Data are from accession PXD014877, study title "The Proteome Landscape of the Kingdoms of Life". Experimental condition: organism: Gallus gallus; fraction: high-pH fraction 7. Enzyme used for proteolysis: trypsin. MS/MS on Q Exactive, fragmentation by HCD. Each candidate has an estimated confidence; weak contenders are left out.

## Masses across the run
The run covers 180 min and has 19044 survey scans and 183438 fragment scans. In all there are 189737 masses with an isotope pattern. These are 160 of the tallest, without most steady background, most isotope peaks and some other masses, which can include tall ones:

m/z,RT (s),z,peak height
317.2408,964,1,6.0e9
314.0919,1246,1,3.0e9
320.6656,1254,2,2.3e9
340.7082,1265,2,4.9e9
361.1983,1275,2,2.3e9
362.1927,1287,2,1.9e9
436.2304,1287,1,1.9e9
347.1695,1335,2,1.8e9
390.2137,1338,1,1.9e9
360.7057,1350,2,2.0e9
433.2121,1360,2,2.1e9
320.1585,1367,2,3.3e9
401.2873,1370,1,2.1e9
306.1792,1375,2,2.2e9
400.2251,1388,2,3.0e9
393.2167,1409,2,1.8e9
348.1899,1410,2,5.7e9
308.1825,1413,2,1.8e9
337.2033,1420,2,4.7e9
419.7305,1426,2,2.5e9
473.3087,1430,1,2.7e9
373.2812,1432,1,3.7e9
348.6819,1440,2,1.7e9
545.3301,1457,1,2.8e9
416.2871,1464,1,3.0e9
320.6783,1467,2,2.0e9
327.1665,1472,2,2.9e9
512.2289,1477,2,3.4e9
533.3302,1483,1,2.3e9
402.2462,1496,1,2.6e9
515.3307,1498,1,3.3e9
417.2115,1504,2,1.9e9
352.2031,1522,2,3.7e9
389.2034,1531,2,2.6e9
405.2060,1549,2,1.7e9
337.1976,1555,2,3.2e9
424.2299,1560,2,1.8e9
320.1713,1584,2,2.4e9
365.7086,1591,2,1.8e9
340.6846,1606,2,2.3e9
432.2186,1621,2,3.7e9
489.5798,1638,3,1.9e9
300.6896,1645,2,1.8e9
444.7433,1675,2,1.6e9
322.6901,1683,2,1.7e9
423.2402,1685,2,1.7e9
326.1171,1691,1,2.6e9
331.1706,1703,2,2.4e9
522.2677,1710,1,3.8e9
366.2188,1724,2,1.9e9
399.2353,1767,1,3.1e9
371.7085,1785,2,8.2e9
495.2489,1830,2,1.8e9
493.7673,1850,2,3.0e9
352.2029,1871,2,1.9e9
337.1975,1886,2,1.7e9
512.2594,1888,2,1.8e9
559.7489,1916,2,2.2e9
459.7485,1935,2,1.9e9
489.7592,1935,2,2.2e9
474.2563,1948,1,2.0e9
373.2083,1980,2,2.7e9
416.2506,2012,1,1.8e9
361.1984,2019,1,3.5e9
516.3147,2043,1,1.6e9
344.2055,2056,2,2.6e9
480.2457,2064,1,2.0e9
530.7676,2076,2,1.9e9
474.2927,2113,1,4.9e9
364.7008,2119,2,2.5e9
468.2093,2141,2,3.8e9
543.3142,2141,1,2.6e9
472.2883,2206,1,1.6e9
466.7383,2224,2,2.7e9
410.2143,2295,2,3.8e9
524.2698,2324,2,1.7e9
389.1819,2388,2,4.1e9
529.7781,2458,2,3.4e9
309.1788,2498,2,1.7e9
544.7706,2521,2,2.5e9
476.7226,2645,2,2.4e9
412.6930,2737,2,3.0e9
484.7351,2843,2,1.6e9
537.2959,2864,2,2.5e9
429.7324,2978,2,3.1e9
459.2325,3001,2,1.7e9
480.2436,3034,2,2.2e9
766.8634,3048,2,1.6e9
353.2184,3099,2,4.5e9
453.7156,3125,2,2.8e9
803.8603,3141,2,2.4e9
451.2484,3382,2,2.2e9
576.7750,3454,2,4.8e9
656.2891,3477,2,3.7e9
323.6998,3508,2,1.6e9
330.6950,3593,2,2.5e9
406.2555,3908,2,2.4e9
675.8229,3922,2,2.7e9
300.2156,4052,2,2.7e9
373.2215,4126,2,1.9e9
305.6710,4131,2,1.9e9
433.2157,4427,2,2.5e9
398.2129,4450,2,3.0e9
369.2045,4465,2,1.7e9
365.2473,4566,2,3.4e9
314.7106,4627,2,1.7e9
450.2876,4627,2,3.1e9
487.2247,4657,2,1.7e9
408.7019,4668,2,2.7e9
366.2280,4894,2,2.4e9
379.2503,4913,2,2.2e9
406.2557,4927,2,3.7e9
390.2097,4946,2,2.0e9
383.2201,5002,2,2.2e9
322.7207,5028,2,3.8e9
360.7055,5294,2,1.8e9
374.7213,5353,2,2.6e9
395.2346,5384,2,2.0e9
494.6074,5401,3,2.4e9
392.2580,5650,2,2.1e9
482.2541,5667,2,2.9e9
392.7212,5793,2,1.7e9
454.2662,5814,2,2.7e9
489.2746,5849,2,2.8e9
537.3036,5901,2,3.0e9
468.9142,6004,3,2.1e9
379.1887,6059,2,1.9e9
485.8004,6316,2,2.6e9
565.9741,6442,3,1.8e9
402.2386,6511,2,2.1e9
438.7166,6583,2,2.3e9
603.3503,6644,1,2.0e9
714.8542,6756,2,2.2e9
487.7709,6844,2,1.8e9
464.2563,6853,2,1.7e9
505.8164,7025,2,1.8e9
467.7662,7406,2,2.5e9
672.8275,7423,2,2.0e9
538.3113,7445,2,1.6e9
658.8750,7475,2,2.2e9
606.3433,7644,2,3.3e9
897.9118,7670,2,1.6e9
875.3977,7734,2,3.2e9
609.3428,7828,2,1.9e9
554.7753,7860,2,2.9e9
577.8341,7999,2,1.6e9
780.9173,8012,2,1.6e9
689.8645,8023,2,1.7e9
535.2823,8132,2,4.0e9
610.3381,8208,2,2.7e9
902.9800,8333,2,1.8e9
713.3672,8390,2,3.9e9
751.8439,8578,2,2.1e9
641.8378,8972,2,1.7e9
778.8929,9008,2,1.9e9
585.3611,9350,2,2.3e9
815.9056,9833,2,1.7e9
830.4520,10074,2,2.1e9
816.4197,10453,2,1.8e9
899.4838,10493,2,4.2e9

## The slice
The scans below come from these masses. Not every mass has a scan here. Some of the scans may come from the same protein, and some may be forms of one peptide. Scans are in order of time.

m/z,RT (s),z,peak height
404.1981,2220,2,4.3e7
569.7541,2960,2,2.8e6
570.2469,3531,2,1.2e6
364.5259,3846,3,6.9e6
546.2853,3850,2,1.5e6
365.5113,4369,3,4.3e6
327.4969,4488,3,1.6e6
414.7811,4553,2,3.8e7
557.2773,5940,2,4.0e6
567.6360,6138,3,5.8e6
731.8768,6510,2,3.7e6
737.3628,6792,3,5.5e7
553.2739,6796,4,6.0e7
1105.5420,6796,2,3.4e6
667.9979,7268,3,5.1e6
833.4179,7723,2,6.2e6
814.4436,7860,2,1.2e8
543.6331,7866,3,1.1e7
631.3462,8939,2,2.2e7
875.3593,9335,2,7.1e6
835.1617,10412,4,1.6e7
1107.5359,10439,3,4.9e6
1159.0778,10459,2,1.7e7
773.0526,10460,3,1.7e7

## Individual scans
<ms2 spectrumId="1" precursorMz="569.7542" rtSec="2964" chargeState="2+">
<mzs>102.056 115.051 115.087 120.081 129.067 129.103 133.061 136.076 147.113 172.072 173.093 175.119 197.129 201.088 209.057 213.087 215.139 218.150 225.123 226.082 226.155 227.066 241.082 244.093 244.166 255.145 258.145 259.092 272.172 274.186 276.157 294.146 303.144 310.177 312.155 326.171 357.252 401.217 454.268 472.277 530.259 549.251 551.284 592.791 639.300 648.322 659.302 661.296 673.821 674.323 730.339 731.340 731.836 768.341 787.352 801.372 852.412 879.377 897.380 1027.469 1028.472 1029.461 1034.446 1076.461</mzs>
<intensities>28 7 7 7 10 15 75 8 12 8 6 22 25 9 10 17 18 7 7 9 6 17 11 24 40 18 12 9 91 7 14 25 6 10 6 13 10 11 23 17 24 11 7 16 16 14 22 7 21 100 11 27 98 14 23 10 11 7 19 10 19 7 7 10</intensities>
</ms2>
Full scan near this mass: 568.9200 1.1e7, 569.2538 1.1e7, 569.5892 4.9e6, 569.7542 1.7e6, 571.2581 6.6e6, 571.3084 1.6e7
Putative IDs:
#1 NGDGFVDTDAK [90%]
Fragment ions: y1 at 147.113; y2 at 218.150; y5 at 549.251; y6 at 648.322; y8 at 852.412; b2 at 172.072; y1-H2O at 129.103; immonium F at 120.081

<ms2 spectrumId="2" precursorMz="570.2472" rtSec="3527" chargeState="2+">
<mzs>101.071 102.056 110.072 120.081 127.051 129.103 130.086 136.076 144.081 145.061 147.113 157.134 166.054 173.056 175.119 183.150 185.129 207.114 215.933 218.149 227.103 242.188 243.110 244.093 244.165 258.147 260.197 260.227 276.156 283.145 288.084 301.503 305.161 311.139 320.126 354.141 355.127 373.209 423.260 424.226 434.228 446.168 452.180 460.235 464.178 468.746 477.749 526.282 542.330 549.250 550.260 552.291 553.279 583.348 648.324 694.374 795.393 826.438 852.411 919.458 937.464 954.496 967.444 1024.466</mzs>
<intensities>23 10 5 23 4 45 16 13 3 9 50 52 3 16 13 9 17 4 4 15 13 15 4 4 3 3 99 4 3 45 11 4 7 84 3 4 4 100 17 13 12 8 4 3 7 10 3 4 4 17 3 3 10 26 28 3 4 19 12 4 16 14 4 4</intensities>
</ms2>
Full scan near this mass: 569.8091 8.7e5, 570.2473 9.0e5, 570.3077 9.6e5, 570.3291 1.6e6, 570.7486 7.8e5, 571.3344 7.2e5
Compared with scan 1, this peptide measures about 0.99 Da heavier. Recurring here: that scan's y1, y2, y5, y6 and y8. Shifted by that mass: that scan's b2 to 173.056.
Putative IDs:
#1 N(deam)GDGFVDTDAK [99%]
Fragment ions: y1 at 147.113; y2 at 218.149; y4 at 434.228; y5 at 549.250; y6 at 648.324; y7 at 795.393; y8 at 852.411; y9 at 967.444; y10 at 1024.466; b2 at 173.056; b3 at 288.084; y1-H2O at 129.103; y1-NH3 at 130.086; a2 at 145.061; internal-DGF at 320.126; immonium F at 120.081

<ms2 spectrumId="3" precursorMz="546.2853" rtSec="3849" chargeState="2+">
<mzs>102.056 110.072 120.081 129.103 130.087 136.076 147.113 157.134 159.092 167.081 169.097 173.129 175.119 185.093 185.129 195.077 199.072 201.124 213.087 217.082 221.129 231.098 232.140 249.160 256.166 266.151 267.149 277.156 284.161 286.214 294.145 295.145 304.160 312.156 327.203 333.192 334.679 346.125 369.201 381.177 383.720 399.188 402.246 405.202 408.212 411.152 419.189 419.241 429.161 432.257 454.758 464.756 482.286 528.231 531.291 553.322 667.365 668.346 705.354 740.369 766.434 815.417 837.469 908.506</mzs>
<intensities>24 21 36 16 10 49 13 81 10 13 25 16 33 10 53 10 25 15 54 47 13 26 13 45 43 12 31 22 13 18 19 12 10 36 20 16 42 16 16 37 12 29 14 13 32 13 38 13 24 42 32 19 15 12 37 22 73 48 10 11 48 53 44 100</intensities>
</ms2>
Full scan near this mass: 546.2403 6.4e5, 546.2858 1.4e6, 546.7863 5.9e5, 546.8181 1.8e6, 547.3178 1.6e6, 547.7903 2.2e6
Putative IDs:
#1 YLFHEVQR [99%]
Fragment ions: y1 at 175.119; y3 at 402.246; y4 at 531.291; y4^2 at 266.151; y5 at 668.346; y5^2 at 334.679; y6 at 815.417; y6^2 at 408.212; y7^2 at 464.756; b2 at 277.156; a2 at 249.160; immonium E at 102.056; immonium H at 110.072; immonium F at 120.081; immonium Y at 136.076

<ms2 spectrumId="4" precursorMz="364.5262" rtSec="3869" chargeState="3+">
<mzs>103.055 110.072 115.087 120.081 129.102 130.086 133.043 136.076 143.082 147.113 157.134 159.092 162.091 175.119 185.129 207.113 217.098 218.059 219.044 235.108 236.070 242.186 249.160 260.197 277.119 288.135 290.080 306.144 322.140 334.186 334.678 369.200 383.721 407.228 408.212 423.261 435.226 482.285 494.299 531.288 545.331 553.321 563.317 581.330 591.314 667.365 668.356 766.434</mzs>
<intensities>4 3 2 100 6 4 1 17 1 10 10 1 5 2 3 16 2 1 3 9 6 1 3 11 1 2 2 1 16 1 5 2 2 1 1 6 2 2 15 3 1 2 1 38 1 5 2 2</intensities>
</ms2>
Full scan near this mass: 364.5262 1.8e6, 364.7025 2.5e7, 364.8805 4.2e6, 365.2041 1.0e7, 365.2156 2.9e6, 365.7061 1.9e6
The same neutral mass as scan 3, at another charge and at about the same time. Shared peaks include scan 3's y1, y4, y5^2 and y6^2.
Putative IDs:
#1 YLFHEVQR [55%]
Fragment ions: y1 at 175.119; y4 at 531.288; y5^2 at 334.678; y6^2 at 408.212; a2 at 249.160; immonium H at 110.072; immonium F at 120.081; immonium Y at 136.076

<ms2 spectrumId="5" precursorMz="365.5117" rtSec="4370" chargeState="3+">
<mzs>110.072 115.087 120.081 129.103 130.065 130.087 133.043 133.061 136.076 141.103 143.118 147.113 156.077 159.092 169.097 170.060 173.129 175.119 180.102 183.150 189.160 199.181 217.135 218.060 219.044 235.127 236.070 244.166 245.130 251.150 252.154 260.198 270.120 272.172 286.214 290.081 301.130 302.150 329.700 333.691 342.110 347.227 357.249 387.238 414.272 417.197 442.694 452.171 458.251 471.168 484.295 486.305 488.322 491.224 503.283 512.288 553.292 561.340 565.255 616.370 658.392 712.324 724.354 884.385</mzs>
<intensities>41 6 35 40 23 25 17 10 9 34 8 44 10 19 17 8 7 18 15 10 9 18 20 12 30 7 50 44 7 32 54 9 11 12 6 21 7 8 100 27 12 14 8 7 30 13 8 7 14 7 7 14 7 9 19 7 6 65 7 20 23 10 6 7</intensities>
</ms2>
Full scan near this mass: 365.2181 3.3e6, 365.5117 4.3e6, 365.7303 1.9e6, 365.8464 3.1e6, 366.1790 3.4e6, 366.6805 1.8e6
Putative IDs:
#1 LPC(cam)GHLFHN [85%]
Fragment ions: y1 at 133.061; y2 at 270.120; y6 at 724.354; y7 at 884.385; y7^2 at 442.694; y8^2 at 491.224; b5 at 565.255; a2 at 183.150; immonium H at 110.072; immonium F at 120.081; immonium C(cam) at 133.043

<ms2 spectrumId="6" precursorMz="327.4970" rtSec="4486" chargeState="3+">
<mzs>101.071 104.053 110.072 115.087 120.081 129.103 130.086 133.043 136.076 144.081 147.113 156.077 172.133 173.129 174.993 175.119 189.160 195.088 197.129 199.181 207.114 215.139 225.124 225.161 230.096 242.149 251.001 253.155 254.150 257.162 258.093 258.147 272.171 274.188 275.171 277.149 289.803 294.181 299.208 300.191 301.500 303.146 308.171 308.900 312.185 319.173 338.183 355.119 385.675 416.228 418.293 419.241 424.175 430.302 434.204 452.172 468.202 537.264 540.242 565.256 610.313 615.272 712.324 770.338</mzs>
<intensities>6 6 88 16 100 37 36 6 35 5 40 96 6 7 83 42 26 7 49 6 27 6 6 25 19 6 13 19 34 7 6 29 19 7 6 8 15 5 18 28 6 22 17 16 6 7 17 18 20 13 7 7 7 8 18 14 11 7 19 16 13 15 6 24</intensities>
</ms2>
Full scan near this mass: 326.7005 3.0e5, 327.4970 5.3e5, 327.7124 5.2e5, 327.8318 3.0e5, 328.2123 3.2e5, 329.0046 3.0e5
Compared with scan 5, the neutral mass is about 114.04 Da lighter. Recurring here: scan 5's b5. Moved by the same mass, divided by the ion's charge: that scan's y2 to 156.077 (y1 here), y6 to 610.313 (y5 here), y7 to 770.338 (y6 here), y7^2 to 385.675 (y6^2 here), y8^2 to 434.204 (y7^2 here).
Putative IDs:
#1 LPC(cam)GHLFH [98%]
Fragment ions: y1 at 156.077; y2 at 303.146; y3 at 416.228; y4^2 at 277.149; y5 at 610.313; y6 at 770.338; y6^2 at 385.675; y7^2 at 434.204; y7^3 at 289.803; b5 at 565.256; a5 at 537.264; internal-GHL at 308.171; internal-C(cam)GH at 355.119; internal-PC(cam)GH at 452.172; internal-C(cam)GHL at 468.202; internal-PC(cam)GHLF at 712.324; immonium H at 110.072; immonium F at 120.081; immonium C(cam) at 133.043

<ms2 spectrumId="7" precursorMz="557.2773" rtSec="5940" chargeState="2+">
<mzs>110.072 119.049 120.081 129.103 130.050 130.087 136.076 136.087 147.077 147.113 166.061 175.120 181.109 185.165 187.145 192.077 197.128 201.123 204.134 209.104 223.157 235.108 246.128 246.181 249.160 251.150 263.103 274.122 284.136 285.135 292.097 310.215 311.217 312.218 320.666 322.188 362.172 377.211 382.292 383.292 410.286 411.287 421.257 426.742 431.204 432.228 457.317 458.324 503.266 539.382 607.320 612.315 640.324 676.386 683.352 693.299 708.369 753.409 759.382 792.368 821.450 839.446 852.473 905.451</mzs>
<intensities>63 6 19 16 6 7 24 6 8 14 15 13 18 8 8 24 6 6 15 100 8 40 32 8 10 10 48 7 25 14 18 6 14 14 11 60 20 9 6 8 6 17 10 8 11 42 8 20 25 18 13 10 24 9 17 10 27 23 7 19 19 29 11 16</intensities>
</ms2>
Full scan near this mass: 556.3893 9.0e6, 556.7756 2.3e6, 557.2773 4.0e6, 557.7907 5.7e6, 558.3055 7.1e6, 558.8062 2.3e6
Putative IDs:
#1 AHLVFDFHQ [50%]
#2 AHIVFDFHQ [50%]
Fragment ions, assuming the first: y1 at 147.077; y2 at 284.136; y3 at 431.204; y5 at 693.299; y6 at 792.368; y7 at 905.451; b2 at 209.104; b3 at 322.188; b4 at 421.257; b6 at 683.352; y1-NH3 at 130.050; a2 at 181.109; internal-VFD at 362.172; immonium H at 110.072; immonium F at 120.081

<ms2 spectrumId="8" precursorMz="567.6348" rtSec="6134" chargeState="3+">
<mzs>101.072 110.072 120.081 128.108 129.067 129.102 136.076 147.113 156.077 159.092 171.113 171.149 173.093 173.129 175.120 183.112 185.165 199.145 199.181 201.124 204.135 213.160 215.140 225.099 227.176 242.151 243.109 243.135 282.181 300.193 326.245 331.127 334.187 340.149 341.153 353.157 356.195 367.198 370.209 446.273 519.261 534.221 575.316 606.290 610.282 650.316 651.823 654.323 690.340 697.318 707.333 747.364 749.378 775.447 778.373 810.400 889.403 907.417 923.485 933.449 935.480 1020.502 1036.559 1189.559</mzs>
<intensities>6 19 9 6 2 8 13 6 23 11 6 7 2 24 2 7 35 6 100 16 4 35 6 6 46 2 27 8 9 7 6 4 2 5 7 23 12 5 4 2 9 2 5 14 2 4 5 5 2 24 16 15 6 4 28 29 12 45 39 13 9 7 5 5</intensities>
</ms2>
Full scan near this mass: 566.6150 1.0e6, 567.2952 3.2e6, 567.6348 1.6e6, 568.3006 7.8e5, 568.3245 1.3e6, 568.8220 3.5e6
Putative IDs:
#1 VTVVLGAQWGDEGK(cam)GK [70%]
Fragment ions: y1 at 147.113; y2 at 204.135; y4 at 446.273; y5 at 575.316; y6 at 690.340; y7 at 747.364; y8 at 933.449; y11 at 1189.559; y12^2 at 651.823; b2 at 201.124; b3 at 300.193; b14^2 at 749.378; y1-H2O at 129.102; b2-H2O at 183.112; b3-H2O at 282.181; a2 at 173.129; immonium Q at 101.072; immonium W at 159.092

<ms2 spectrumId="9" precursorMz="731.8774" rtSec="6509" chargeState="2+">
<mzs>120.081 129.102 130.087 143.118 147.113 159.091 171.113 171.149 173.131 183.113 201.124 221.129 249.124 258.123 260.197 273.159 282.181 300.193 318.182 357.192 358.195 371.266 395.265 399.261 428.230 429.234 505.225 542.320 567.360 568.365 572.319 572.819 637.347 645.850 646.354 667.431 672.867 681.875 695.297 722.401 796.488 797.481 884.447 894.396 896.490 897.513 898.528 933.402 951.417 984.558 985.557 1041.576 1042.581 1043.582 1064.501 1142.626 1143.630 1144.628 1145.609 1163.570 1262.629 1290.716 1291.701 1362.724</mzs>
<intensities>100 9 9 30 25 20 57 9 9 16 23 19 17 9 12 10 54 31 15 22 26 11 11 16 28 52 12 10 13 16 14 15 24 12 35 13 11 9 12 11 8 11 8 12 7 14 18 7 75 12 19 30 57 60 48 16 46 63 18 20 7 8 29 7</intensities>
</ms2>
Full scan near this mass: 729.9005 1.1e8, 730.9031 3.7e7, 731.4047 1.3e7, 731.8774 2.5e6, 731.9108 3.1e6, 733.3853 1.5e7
Putative IDs:
#1 VTVVLGAQW(kyn)GDEGK [90%]
Fragment ions: y1 at 147.113; y5 at 505.225; y6 at 695.297; y8 at 894.396; y9 at 951.417; y10 at 1064.501; y11 at 1163.570; y12 at 1262.629; b2 at 201.124; b3 at 300.193; b4 at 399.261; y1-H2O at 129.102; y1-NH3 at 130.087; y9-H2O at 933.402; b2-H2O at 183.113; b3-H2O at 282.181; a2 at 173.131; a4 at 371.266; immonium W at 159.091

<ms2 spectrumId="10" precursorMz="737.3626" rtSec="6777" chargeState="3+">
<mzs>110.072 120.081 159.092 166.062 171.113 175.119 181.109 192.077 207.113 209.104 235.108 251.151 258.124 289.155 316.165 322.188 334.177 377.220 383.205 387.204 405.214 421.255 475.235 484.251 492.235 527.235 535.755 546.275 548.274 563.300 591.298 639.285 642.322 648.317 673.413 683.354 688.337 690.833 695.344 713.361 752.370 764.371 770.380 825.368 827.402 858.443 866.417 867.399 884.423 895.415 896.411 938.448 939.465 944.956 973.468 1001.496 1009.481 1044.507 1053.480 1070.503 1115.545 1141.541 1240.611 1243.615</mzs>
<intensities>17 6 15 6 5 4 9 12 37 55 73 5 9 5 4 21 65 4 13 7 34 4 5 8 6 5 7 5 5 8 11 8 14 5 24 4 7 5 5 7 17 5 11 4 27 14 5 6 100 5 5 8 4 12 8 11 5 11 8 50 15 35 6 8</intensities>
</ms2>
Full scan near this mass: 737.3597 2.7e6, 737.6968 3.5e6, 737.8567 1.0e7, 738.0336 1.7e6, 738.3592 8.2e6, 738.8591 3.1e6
Putative IDs:
#1 AHIVFDFHQAADGIQEQQR [99%]
Fragment ions: y1 at 175.119; y5 at 688.337; y7 at 858.443; y8 at 973.468; y9 at 1044.507; y10 at 1115.545; y11 at 1243.615; y12^2 at 690.833; y13^2 at 764.371; y15^2 at 895.415; y16^2 at 944.956; y17^2 at 1001.496; b2 at 209.104; b3 at 322.188; b4 at 421.255; b6 at 683.354; b9^2 at 548.274; b8-H2O^2 at 475.235; b18-H2O^2 at 1009.481; a2 at 181.109; immonium H at 110.072; immonium F at 120.081

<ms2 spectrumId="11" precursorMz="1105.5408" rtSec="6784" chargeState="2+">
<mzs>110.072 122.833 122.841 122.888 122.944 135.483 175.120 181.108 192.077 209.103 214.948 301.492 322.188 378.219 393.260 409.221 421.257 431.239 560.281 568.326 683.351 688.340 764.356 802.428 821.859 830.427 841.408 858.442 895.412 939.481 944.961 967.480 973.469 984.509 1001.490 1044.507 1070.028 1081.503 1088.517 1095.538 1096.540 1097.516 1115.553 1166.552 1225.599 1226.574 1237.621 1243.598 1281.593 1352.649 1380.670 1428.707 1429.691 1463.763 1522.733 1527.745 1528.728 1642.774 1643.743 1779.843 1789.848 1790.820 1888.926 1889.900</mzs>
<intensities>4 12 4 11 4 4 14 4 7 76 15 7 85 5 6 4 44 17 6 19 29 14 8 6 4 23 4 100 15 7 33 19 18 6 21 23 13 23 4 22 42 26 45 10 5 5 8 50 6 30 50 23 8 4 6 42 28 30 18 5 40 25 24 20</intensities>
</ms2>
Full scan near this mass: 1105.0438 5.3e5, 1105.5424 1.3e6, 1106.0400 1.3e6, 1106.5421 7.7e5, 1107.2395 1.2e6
The same neutral mass as scan 10, in a different charge state and at about the same time. The peaks in common include that scan's y8, y9, y10, y11, y13^2, y15^2, y16^2 and y17^2.
Putative IDs:
#1 AHIVFDFHQAADGIQEQQR [99%]
Fragment ions: y1 at 175.120; y3 at 431.239; y4 at 560.281; y5 at 688.340; y7 at 858.442; y8 at 973.469; y9 at 1044.507; y10 at 1115.553; y11 at 1243.598; y12 at 1380.670; y13 at 1527.745; y13^2 at 764.356; y14 at 1642.774; y15 at 1789.848; y15^2 at 895.412; y16 at 1888.926; y16^2 at 944.961; y17^2 at 1001.490; y18^2 at 1070.028; b2 at 209.103; b3 at 322.188; b4 at 421.257; b5 at 568.326; b6 at 683.351; b7 at 830.427; b8 at 967.480; b9 at 1095.538; b10 at 1166.552; b11 at 1237.621; b12 at 1352.649; b14 at 1522.733; b16 at 1779.843; y7-NH3 at 841.408; y10-H2O at 1097.516; y11-H2O at 1225.599; y11-NH3 at 1226.574; b17-H2O at 1889.900; a2 at 181.108; a4 at 393.260; a7 at 802.428; a8 at 939.481; precursor-H2O^2 at 1096.540; immonium H at 110.072

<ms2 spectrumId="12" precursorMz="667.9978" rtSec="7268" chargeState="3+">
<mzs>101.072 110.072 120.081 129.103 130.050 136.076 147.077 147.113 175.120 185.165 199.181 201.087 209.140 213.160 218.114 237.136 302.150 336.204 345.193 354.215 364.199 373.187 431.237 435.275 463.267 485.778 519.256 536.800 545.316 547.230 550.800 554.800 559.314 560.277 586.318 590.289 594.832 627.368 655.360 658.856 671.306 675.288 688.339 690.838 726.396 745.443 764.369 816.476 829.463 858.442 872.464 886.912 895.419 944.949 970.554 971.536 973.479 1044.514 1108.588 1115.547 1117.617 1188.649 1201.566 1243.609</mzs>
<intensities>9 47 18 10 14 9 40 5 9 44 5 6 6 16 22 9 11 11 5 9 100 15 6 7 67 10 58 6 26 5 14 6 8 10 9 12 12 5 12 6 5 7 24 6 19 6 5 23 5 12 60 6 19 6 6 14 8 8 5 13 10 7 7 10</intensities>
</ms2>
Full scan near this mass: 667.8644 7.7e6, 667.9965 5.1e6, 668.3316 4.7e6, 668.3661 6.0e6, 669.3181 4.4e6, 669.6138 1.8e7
Compared with scan 10, the neutral mass is about 208.09 Da lighter. Shared peaks include scan 10's y8, y9, y10, y11, y12^2, y13^2, y15^2 and y16^2. Shifted by that mass: that scan's b4 to 213.160 (b2 here).
Putative IDs:
#1 IVFDFHQAADGIQEQQR [99%]
Fragment ions: y1 at 175.120; y3 at 431.237; y4 at 560.277; y5 at 688.339; y7 at 858.442; y8 at 973.479; y9 at 1044.514; y10 at 1115.547; y11 at 1243.609; y12^2 at 690.838; y13^2 at 764.369; y15^2 at 895.419; y16^2 at 944.949; b2 at 213.160; b11 at 1201.566; y5-NH3 at 671.306; y15-NH3^2 at 886.912; a2 at 185.165; internal-FDFH at 547.230; immonium Q at 101.072; immonium H at 110.072; immonium F at 120.081

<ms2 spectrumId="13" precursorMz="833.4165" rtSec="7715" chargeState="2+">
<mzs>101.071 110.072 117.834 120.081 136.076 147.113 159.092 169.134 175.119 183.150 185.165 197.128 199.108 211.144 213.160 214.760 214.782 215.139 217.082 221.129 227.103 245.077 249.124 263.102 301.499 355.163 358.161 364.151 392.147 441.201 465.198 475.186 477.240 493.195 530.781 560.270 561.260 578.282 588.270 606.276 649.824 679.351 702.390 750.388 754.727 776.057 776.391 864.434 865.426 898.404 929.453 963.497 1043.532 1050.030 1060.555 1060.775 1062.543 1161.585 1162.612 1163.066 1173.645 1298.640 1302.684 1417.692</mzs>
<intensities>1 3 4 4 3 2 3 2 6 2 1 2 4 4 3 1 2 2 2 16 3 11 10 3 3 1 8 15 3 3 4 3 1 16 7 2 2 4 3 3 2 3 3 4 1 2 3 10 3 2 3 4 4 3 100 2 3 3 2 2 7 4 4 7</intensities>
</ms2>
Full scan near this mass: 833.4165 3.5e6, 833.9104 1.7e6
Putative IDs:
#1 TFDELPVNAQNYVR [99%]
Fragment ions: y1 at 175.119; y5 at 679.351; y6 at 750.388; y7 at 864.434; y8 at 963.497; y9 at 1060.555; y9^2 at 530.781; y10 at 1173.645; y11 at 1302.684; y12 at 1417.692; b2 at 249.124; b3 at 364.151; b4 at 493.195; b5 at 606.276; y9-NH3 at 1043.532; b4-H2O at 475.186; b5-H2O at 588.270; a2 at 221.129; a4 at 465.198; a5 at 578.282; internal-PV-CO at 169.134; internal-LP-CO at 183.150; internal-PV at 197.128; internal-LP at 211.144; internal-DE-CO at 217.082; internal-DE at 245.077; internal-FD at 263.102; internal-DEL at 358.161; internal-FDE at 392.147; immonium Q at 101.071; immonium F at 120.081; immonium Y at 136.076

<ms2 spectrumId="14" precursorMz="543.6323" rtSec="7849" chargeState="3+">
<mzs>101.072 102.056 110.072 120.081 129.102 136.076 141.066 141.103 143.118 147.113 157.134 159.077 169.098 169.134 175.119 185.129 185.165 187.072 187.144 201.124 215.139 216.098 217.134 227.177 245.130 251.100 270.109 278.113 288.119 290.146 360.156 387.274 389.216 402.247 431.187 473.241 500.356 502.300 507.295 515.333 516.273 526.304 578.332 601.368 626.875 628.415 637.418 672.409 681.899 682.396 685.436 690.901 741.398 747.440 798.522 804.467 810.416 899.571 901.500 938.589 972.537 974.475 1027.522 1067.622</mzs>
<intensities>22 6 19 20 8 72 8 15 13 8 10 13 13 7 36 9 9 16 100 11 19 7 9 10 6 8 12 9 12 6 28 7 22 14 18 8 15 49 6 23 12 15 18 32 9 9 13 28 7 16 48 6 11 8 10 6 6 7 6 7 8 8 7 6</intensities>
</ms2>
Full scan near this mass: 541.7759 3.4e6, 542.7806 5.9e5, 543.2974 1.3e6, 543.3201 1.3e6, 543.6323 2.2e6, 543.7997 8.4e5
Putative IDs:
#1 APAPLGAYSQAVLVDR isolated at M+1 [98%]
Fragment ions: y1 at 175.119; y2 at 290.146; y3 at 389.216; y4 at 502.300; y5 at 601.368; y6 at 672.409; b2 at 169.098; b6 at 507.295; b7 at 578.332; b8 at 741.398; b11 at 1027.522; b9-H2O at 810.416; a2 at 141.103; immonium Q at 101.072; immonium Y at 136.076

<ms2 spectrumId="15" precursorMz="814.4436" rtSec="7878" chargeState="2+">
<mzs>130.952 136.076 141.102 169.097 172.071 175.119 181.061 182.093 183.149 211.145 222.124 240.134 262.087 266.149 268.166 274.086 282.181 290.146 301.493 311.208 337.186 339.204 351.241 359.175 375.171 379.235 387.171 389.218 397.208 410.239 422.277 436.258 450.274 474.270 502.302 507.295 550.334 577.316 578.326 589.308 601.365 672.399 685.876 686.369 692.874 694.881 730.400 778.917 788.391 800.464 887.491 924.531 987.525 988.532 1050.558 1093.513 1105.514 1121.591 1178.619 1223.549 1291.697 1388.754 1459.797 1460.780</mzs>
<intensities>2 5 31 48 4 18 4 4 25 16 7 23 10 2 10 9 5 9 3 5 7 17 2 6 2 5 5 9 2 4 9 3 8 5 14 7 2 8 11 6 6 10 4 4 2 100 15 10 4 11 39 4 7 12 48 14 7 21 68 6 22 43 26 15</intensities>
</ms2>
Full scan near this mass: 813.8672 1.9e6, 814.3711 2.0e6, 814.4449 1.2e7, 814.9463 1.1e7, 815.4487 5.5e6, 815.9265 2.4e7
Putative IDs:
#1 APAPLGAYSQAVLVDR [99%]
Fragment ions: y1 at 175.119; y2 at 290.146; y3 at 389.218; y4 at 502.302; y5 at 601.365; y6 at 672.399; y7 at 800.464; y8 at 887.491; y9 at 1050.558; y10 at 1121.591; y11 at 1178.619; y12 at 1291.697; y13 at 1388.754; y13^2 at 694.881; y14 at 1459.797; y14^2 at 730.400; y15^2 at 778.917; b2 at 169.097; b3 at 240.134; b4 at 337.186; b5 at 450.274; b6 at 507.295; b7 at 578.326; y13-H2O^2 at 685.876; y13-NH3^2 at 686.369; b3-H2O at 222.124; a2 at 141.102; a5 at 422.277; a7 at 550.334; internal-PL-CO at 183.149; internal-PL at 211.145; internal-PAP at 266.149; internal-PLG at 268.166; internal-APL at 282.181; internal-APLG at 339.204; internal-PAPL at 379.235; internal-PAPLG at 436.258; immonium Y at 136.076

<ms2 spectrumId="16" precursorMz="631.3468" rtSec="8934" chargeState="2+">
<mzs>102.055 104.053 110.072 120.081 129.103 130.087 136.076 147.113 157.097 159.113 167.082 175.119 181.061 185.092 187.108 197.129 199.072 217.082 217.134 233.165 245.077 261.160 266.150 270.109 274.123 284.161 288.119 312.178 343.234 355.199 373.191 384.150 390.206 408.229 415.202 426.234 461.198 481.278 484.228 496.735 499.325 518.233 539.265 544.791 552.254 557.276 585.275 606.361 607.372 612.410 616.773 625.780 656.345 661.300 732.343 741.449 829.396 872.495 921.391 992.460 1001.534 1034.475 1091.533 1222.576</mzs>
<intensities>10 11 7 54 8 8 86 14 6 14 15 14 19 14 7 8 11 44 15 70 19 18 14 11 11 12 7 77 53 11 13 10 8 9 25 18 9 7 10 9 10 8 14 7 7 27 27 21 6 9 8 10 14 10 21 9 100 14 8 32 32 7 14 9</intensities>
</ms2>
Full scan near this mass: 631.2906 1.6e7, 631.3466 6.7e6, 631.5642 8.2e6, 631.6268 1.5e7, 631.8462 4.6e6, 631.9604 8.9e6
Putative IDs:
#1 FIEMELGVPVK [99%]
Fragment ions: y1 at 147.113; y3 at 343.234; y5 at 499.325; y6 at 612.410; y7 at 741.449; y8 at 872.495; y9 at 1001.534; b2 at 261.160; b3 at 390.206; y1-H2O at 129.103; y1-NH3 at 130.087; a2 at 233.165; immonium E at 102.055; immonium M at 104.053; immonium F at 120.081

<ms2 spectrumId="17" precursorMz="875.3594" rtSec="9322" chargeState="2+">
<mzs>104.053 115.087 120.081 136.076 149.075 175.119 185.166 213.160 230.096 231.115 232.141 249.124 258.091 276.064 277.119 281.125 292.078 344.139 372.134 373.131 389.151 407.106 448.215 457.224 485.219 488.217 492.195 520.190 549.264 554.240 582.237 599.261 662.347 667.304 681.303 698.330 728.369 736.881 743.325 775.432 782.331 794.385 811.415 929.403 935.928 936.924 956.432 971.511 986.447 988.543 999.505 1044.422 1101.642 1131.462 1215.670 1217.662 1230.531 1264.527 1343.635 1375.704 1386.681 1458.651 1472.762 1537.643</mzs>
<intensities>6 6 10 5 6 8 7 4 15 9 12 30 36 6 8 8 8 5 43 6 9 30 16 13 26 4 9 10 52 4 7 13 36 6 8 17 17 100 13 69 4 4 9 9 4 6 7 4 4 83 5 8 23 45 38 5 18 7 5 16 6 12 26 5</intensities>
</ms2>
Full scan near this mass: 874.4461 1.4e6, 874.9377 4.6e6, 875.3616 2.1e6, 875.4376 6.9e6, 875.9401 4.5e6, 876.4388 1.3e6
Putative IDs:
#1 MC(cam)DLVSDFDEFSER [99%]
Fragment ions: y1 at 175.119; y5 at 667.304; y6 at 782.331; y7 at 929.403; y8 at 1044.422; y9 at 1131.462; y10 at 1230.531; y12 at 1458.651; b2 at 292.078; b3 at 407.106; b4 at 520.190; a4 at 492.195; immonium M at 104.053; immonium F at 120.081

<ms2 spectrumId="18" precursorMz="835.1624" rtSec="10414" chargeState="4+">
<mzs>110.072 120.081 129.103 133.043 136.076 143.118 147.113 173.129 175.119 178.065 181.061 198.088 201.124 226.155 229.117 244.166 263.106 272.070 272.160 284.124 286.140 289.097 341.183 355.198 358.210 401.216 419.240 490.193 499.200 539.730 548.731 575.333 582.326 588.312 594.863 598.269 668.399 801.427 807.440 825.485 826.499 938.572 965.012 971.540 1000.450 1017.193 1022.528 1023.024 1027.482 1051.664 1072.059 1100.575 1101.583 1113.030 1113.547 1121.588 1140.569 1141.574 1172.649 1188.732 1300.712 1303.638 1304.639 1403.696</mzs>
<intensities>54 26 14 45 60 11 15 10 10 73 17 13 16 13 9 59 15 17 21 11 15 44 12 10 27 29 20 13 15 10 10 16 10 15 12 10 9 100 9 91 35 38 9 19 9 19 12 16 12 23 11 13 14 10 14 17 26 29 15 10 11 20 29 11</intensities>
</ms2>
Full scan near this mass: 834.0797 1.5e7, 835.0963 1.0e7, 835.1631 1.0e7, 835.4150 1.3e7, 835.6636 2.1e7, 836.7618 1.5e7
Putative IDs:
#1 C(cam)QGGNNAGHTVVVDSVEYDFHLLPSGIINPK [99%]
Fragment ions: y1 at 147.113; y2 at 244.166; y3 at 358.210; y8 at 825.485; y9 at 938.572; y10 at 1051.664; y11^2 at 594.863; y12^2 at 668.399; y14^2 at 807.440; y17^2 at 965.012; y18^2 at 1022.528; y19^2 at 1072.059; y20^2 at 1121.588; y29^3 at 1017.193; b2 at 289.097; b10^2 at 499.200; b11^2 at 548.731; b12^2 at 598.269; y1-H2O at 129.103; y2-H2O at 226.155; y3-NH3 at 341.183; b2-NH3 at 272.070; b10-H2O^2 at 490.193; b11-H2O^2 at 539.730; a1 at 133.043; internal-TV-CO at 173.129; internal-TV at 201.124; internal-VE at 229.117; internal-DF at 263.106; internal-LPSG at 355.198; internal-PSGIIN at 582.326; immonium H at 110.072; immonium F at 120.081; immonium Y at 136.076; y18^2 isotope at 1023.024

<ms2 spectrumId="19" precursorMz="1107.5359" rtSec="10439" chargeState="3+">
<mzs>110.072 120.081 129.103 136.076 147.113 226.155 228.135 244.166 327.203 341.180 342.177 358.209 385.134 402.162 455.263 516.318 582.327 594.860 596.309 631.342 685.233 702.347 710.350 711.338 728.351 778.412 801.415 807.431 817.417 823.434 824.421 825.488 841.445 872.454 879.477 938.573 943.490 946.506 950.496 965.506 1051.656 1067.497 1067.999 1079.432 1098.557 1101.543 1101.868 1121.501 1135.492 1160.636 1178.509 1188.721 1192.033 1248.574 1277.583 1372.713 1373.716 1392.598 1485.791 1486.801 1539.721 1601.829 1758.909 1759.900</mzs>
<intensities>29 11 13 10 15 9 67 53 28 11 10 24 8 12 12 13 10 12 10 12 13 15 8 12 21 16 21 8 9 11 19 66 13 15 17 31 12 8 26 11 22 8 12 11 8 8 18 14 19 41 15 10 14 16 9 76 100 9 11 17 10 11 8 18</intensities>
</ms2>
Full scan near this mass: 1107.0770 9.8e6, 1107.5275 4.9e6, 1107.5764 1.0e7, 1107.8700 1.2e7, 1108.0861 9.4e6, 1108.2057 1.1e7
Putative IDs:
#1 C(cam)QGGN(-nh3)NAGHTVVVDSVEYDFHLLPSGIINPK [15%]
#2 C(cam)QGGNN(-nh3)AGHTVVVDSVEYDFHLLPSGIINPK [15%]
#3 C(cam)Q(-nh3)GGNNAGHTVVVDSVEYDFHLLPSGIINPK [5%]
Fragment ions, assuming the first: y1 at 147.113; y2 at 244.166; y3 at 358.209; y8 at 825.488; y9 at 938.573; y10 at 1051.656; y11 at 1188.721; y11^2 at 594.860; y14^2 at 807.431; b7 at 685.233; b11 at 1079.432; b12 at 1178.509; b13 at 1277.583; b14 at 1392.598; b21^2 at 1135.492; b22^2 at 1192.033; b23^2 at 1248.574; y1-H2O at 129.103; y2-H2O at 226.155; y3-NH3 at 341.180; b4-H2O at 385.134; precursor-H2O^3 at 1101.543; precursor-NH3^3 at 1101.868; internal-PSGIIN at 582.327; immonium H at 110.072; immonium F at 120.081; immonium Y at 136.076

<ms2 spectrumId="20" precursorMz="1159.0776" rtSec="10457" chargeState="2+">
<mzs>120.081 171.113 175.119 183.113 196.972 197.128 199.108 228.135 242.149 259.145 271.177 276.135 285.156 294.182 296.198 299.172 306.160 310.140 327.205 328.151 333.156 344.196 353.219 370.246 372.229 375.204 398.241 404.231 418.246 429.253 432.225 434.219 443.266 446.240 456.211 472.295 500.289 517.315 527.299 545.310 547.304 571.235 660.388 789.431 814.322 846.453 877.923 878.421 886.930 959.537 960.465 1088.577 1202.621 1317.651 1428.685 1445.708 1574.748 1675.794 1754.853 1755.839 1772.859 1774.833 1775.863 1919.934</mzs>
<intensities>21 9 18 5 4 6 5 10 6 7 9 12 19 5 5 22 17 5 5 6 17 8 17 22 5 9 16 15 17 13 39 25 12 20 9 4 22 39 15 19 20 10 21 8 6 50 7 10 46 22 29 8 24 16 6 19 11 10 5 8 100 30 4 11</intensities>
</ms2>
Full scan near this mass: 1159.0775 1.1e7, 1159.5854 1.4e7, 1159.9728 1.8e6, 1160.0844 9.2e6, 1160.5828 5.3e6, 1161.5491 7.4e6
Putative IDs:
#1 VGIGAFPTEQDNEIGELLQMR [99%]
Fragment ions: y1 at 175.119; y2 at 306.160; y3 at 434.219; y4 at 547.304; y5 at 660.388; y6 at 789.431; y7 at 846.453; y8 at 959.537; y9 at 1088.577; y10 at 1202.621; y11 at 1317.651; y12 at 1445.708; y13 at 1574.748; y14 at 1675.794; y15 at 1772.859; y15^2 at 886.930; y16 at 1919.934; y16^2 at 960.465; b4 at 327.205; b5 at 398.241; b6 at 545.310; y12-NH3 at 1428.685; y15-H2O at 1754.853; y15-NH3 at 1755.839; y15-H2O^2 at 877.923; y15-NH3^2 at 878.421; b6-H2O at 527.299; a5 at 370.246; a6 at 517.315; internal-GI at 171.113; internal-PT at 199.108; internal-GIG at 228.135; internal-LQ at 242.149; internal-GAF at 276.135; internal-GIGA at 299.172; internal-PTE-H2O at 310.140; internal-PTE at 328.151; internal-PTEQ at 456.211; internal-PTEQD at 571.235; immonium F at 120.081

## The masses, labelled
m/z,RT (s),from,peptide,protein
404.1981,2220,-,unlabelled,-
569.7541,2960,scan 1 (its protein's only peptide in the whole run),NGDGFVDTDAK,SELENOW (rests on one peptide)
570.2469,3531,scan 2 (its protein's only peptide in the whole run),N(deam)GDGFVDTDAK,SELENOW (rests on one peptide)
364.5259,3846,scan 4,YLFHEVQR (uncertain),"NUDT21, if the peptide is right"
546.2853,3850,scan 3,YLFHEVQR,NUDT21
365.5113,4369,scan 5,LPC(cam)GHLFHN,NUDT21 (or a close relative)
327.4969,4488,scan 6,LPC(cam)GHLFH,NUDT21 (or a close relative)
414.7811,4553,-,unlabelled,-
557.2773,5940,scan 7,AHLVFDFHQ (I or L uncertain),ADSS2 (or a close relative)
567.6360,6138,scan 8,VTVVLGAQWGDEGK(cam)GK (uncertain),"ADSS2 (or a close relative), if the peptide is right"
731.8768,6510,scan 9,VTVVLGAQW(kyn)GDEGK,ADSS2 (or a close relative)
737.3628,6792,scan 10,AHIVFDFHQAADGIQEQQR,ADSS2
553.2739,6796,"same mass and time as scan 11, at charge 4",AHIVFDFHQAADGIQEQQR,ADSS2
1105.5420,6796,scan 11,AHIVFDFHQAADGIQEQQR,ADSS2
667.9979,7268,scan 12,IVFDFHQAADGIQEQQR,ADSS2
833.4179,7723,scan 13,TFDELPVNAQNYVR,ADSS2
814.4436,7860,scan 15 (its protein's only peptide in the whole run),APAPLGAYSQAVLVDR,RIDA (rests on one peptide)
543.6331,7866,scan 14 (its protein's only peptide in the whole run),APAPLGAYSQAVLVDR isolated at M+1,RIDA (rests on one peptide)
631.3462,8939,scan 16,FIEMELGVPVK,ADSS2
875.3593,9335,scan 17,MC(cam)DLVSDFDEFSER,ADSS2
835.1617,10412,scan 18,C(cam)QGGNNAGHTVVVDSVEYDFHLLPSGIINPK,ADSS2
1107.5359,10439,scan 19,C(cam)QGGN(-nh3)NAGHTVVVDSVEYDFHLLPSGIINPK (only a guess),"ADSS2, if the peptide is right"
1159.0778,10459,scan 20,VGIGAFPTEQDNEIGELLQMR,ADSS2
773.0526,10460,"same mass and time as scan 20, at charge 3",VGIGAFPTEQDNEIGELLQMR,ADSS2

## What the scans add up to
- Scans 3, 5 and 6: 3 peptides of E3 ubiquitin-protein ligase AMFR (NUDT21, A0A8D1M5Q8, Sus scrofa). These scans cover residues 372-379 and 426-434 of its 715 residues. 2 of the peptides could also come from a close relative. Scan 4 may belong here too.
- Scans 7, 9, 10, 11, 12, 13, 16, 17, 18 and 20: 9 peptides of Adenylosuccinate synthetase isozyme 2 (ADSS2, Q5ZJL5). These scans cover residues 25-38, 55-85, 128-146, 176-189, 299-319 and 412-436 of its 451 residues. 2 of the peptides could also come from a close relative. Scans 8 and 19 may belong here too.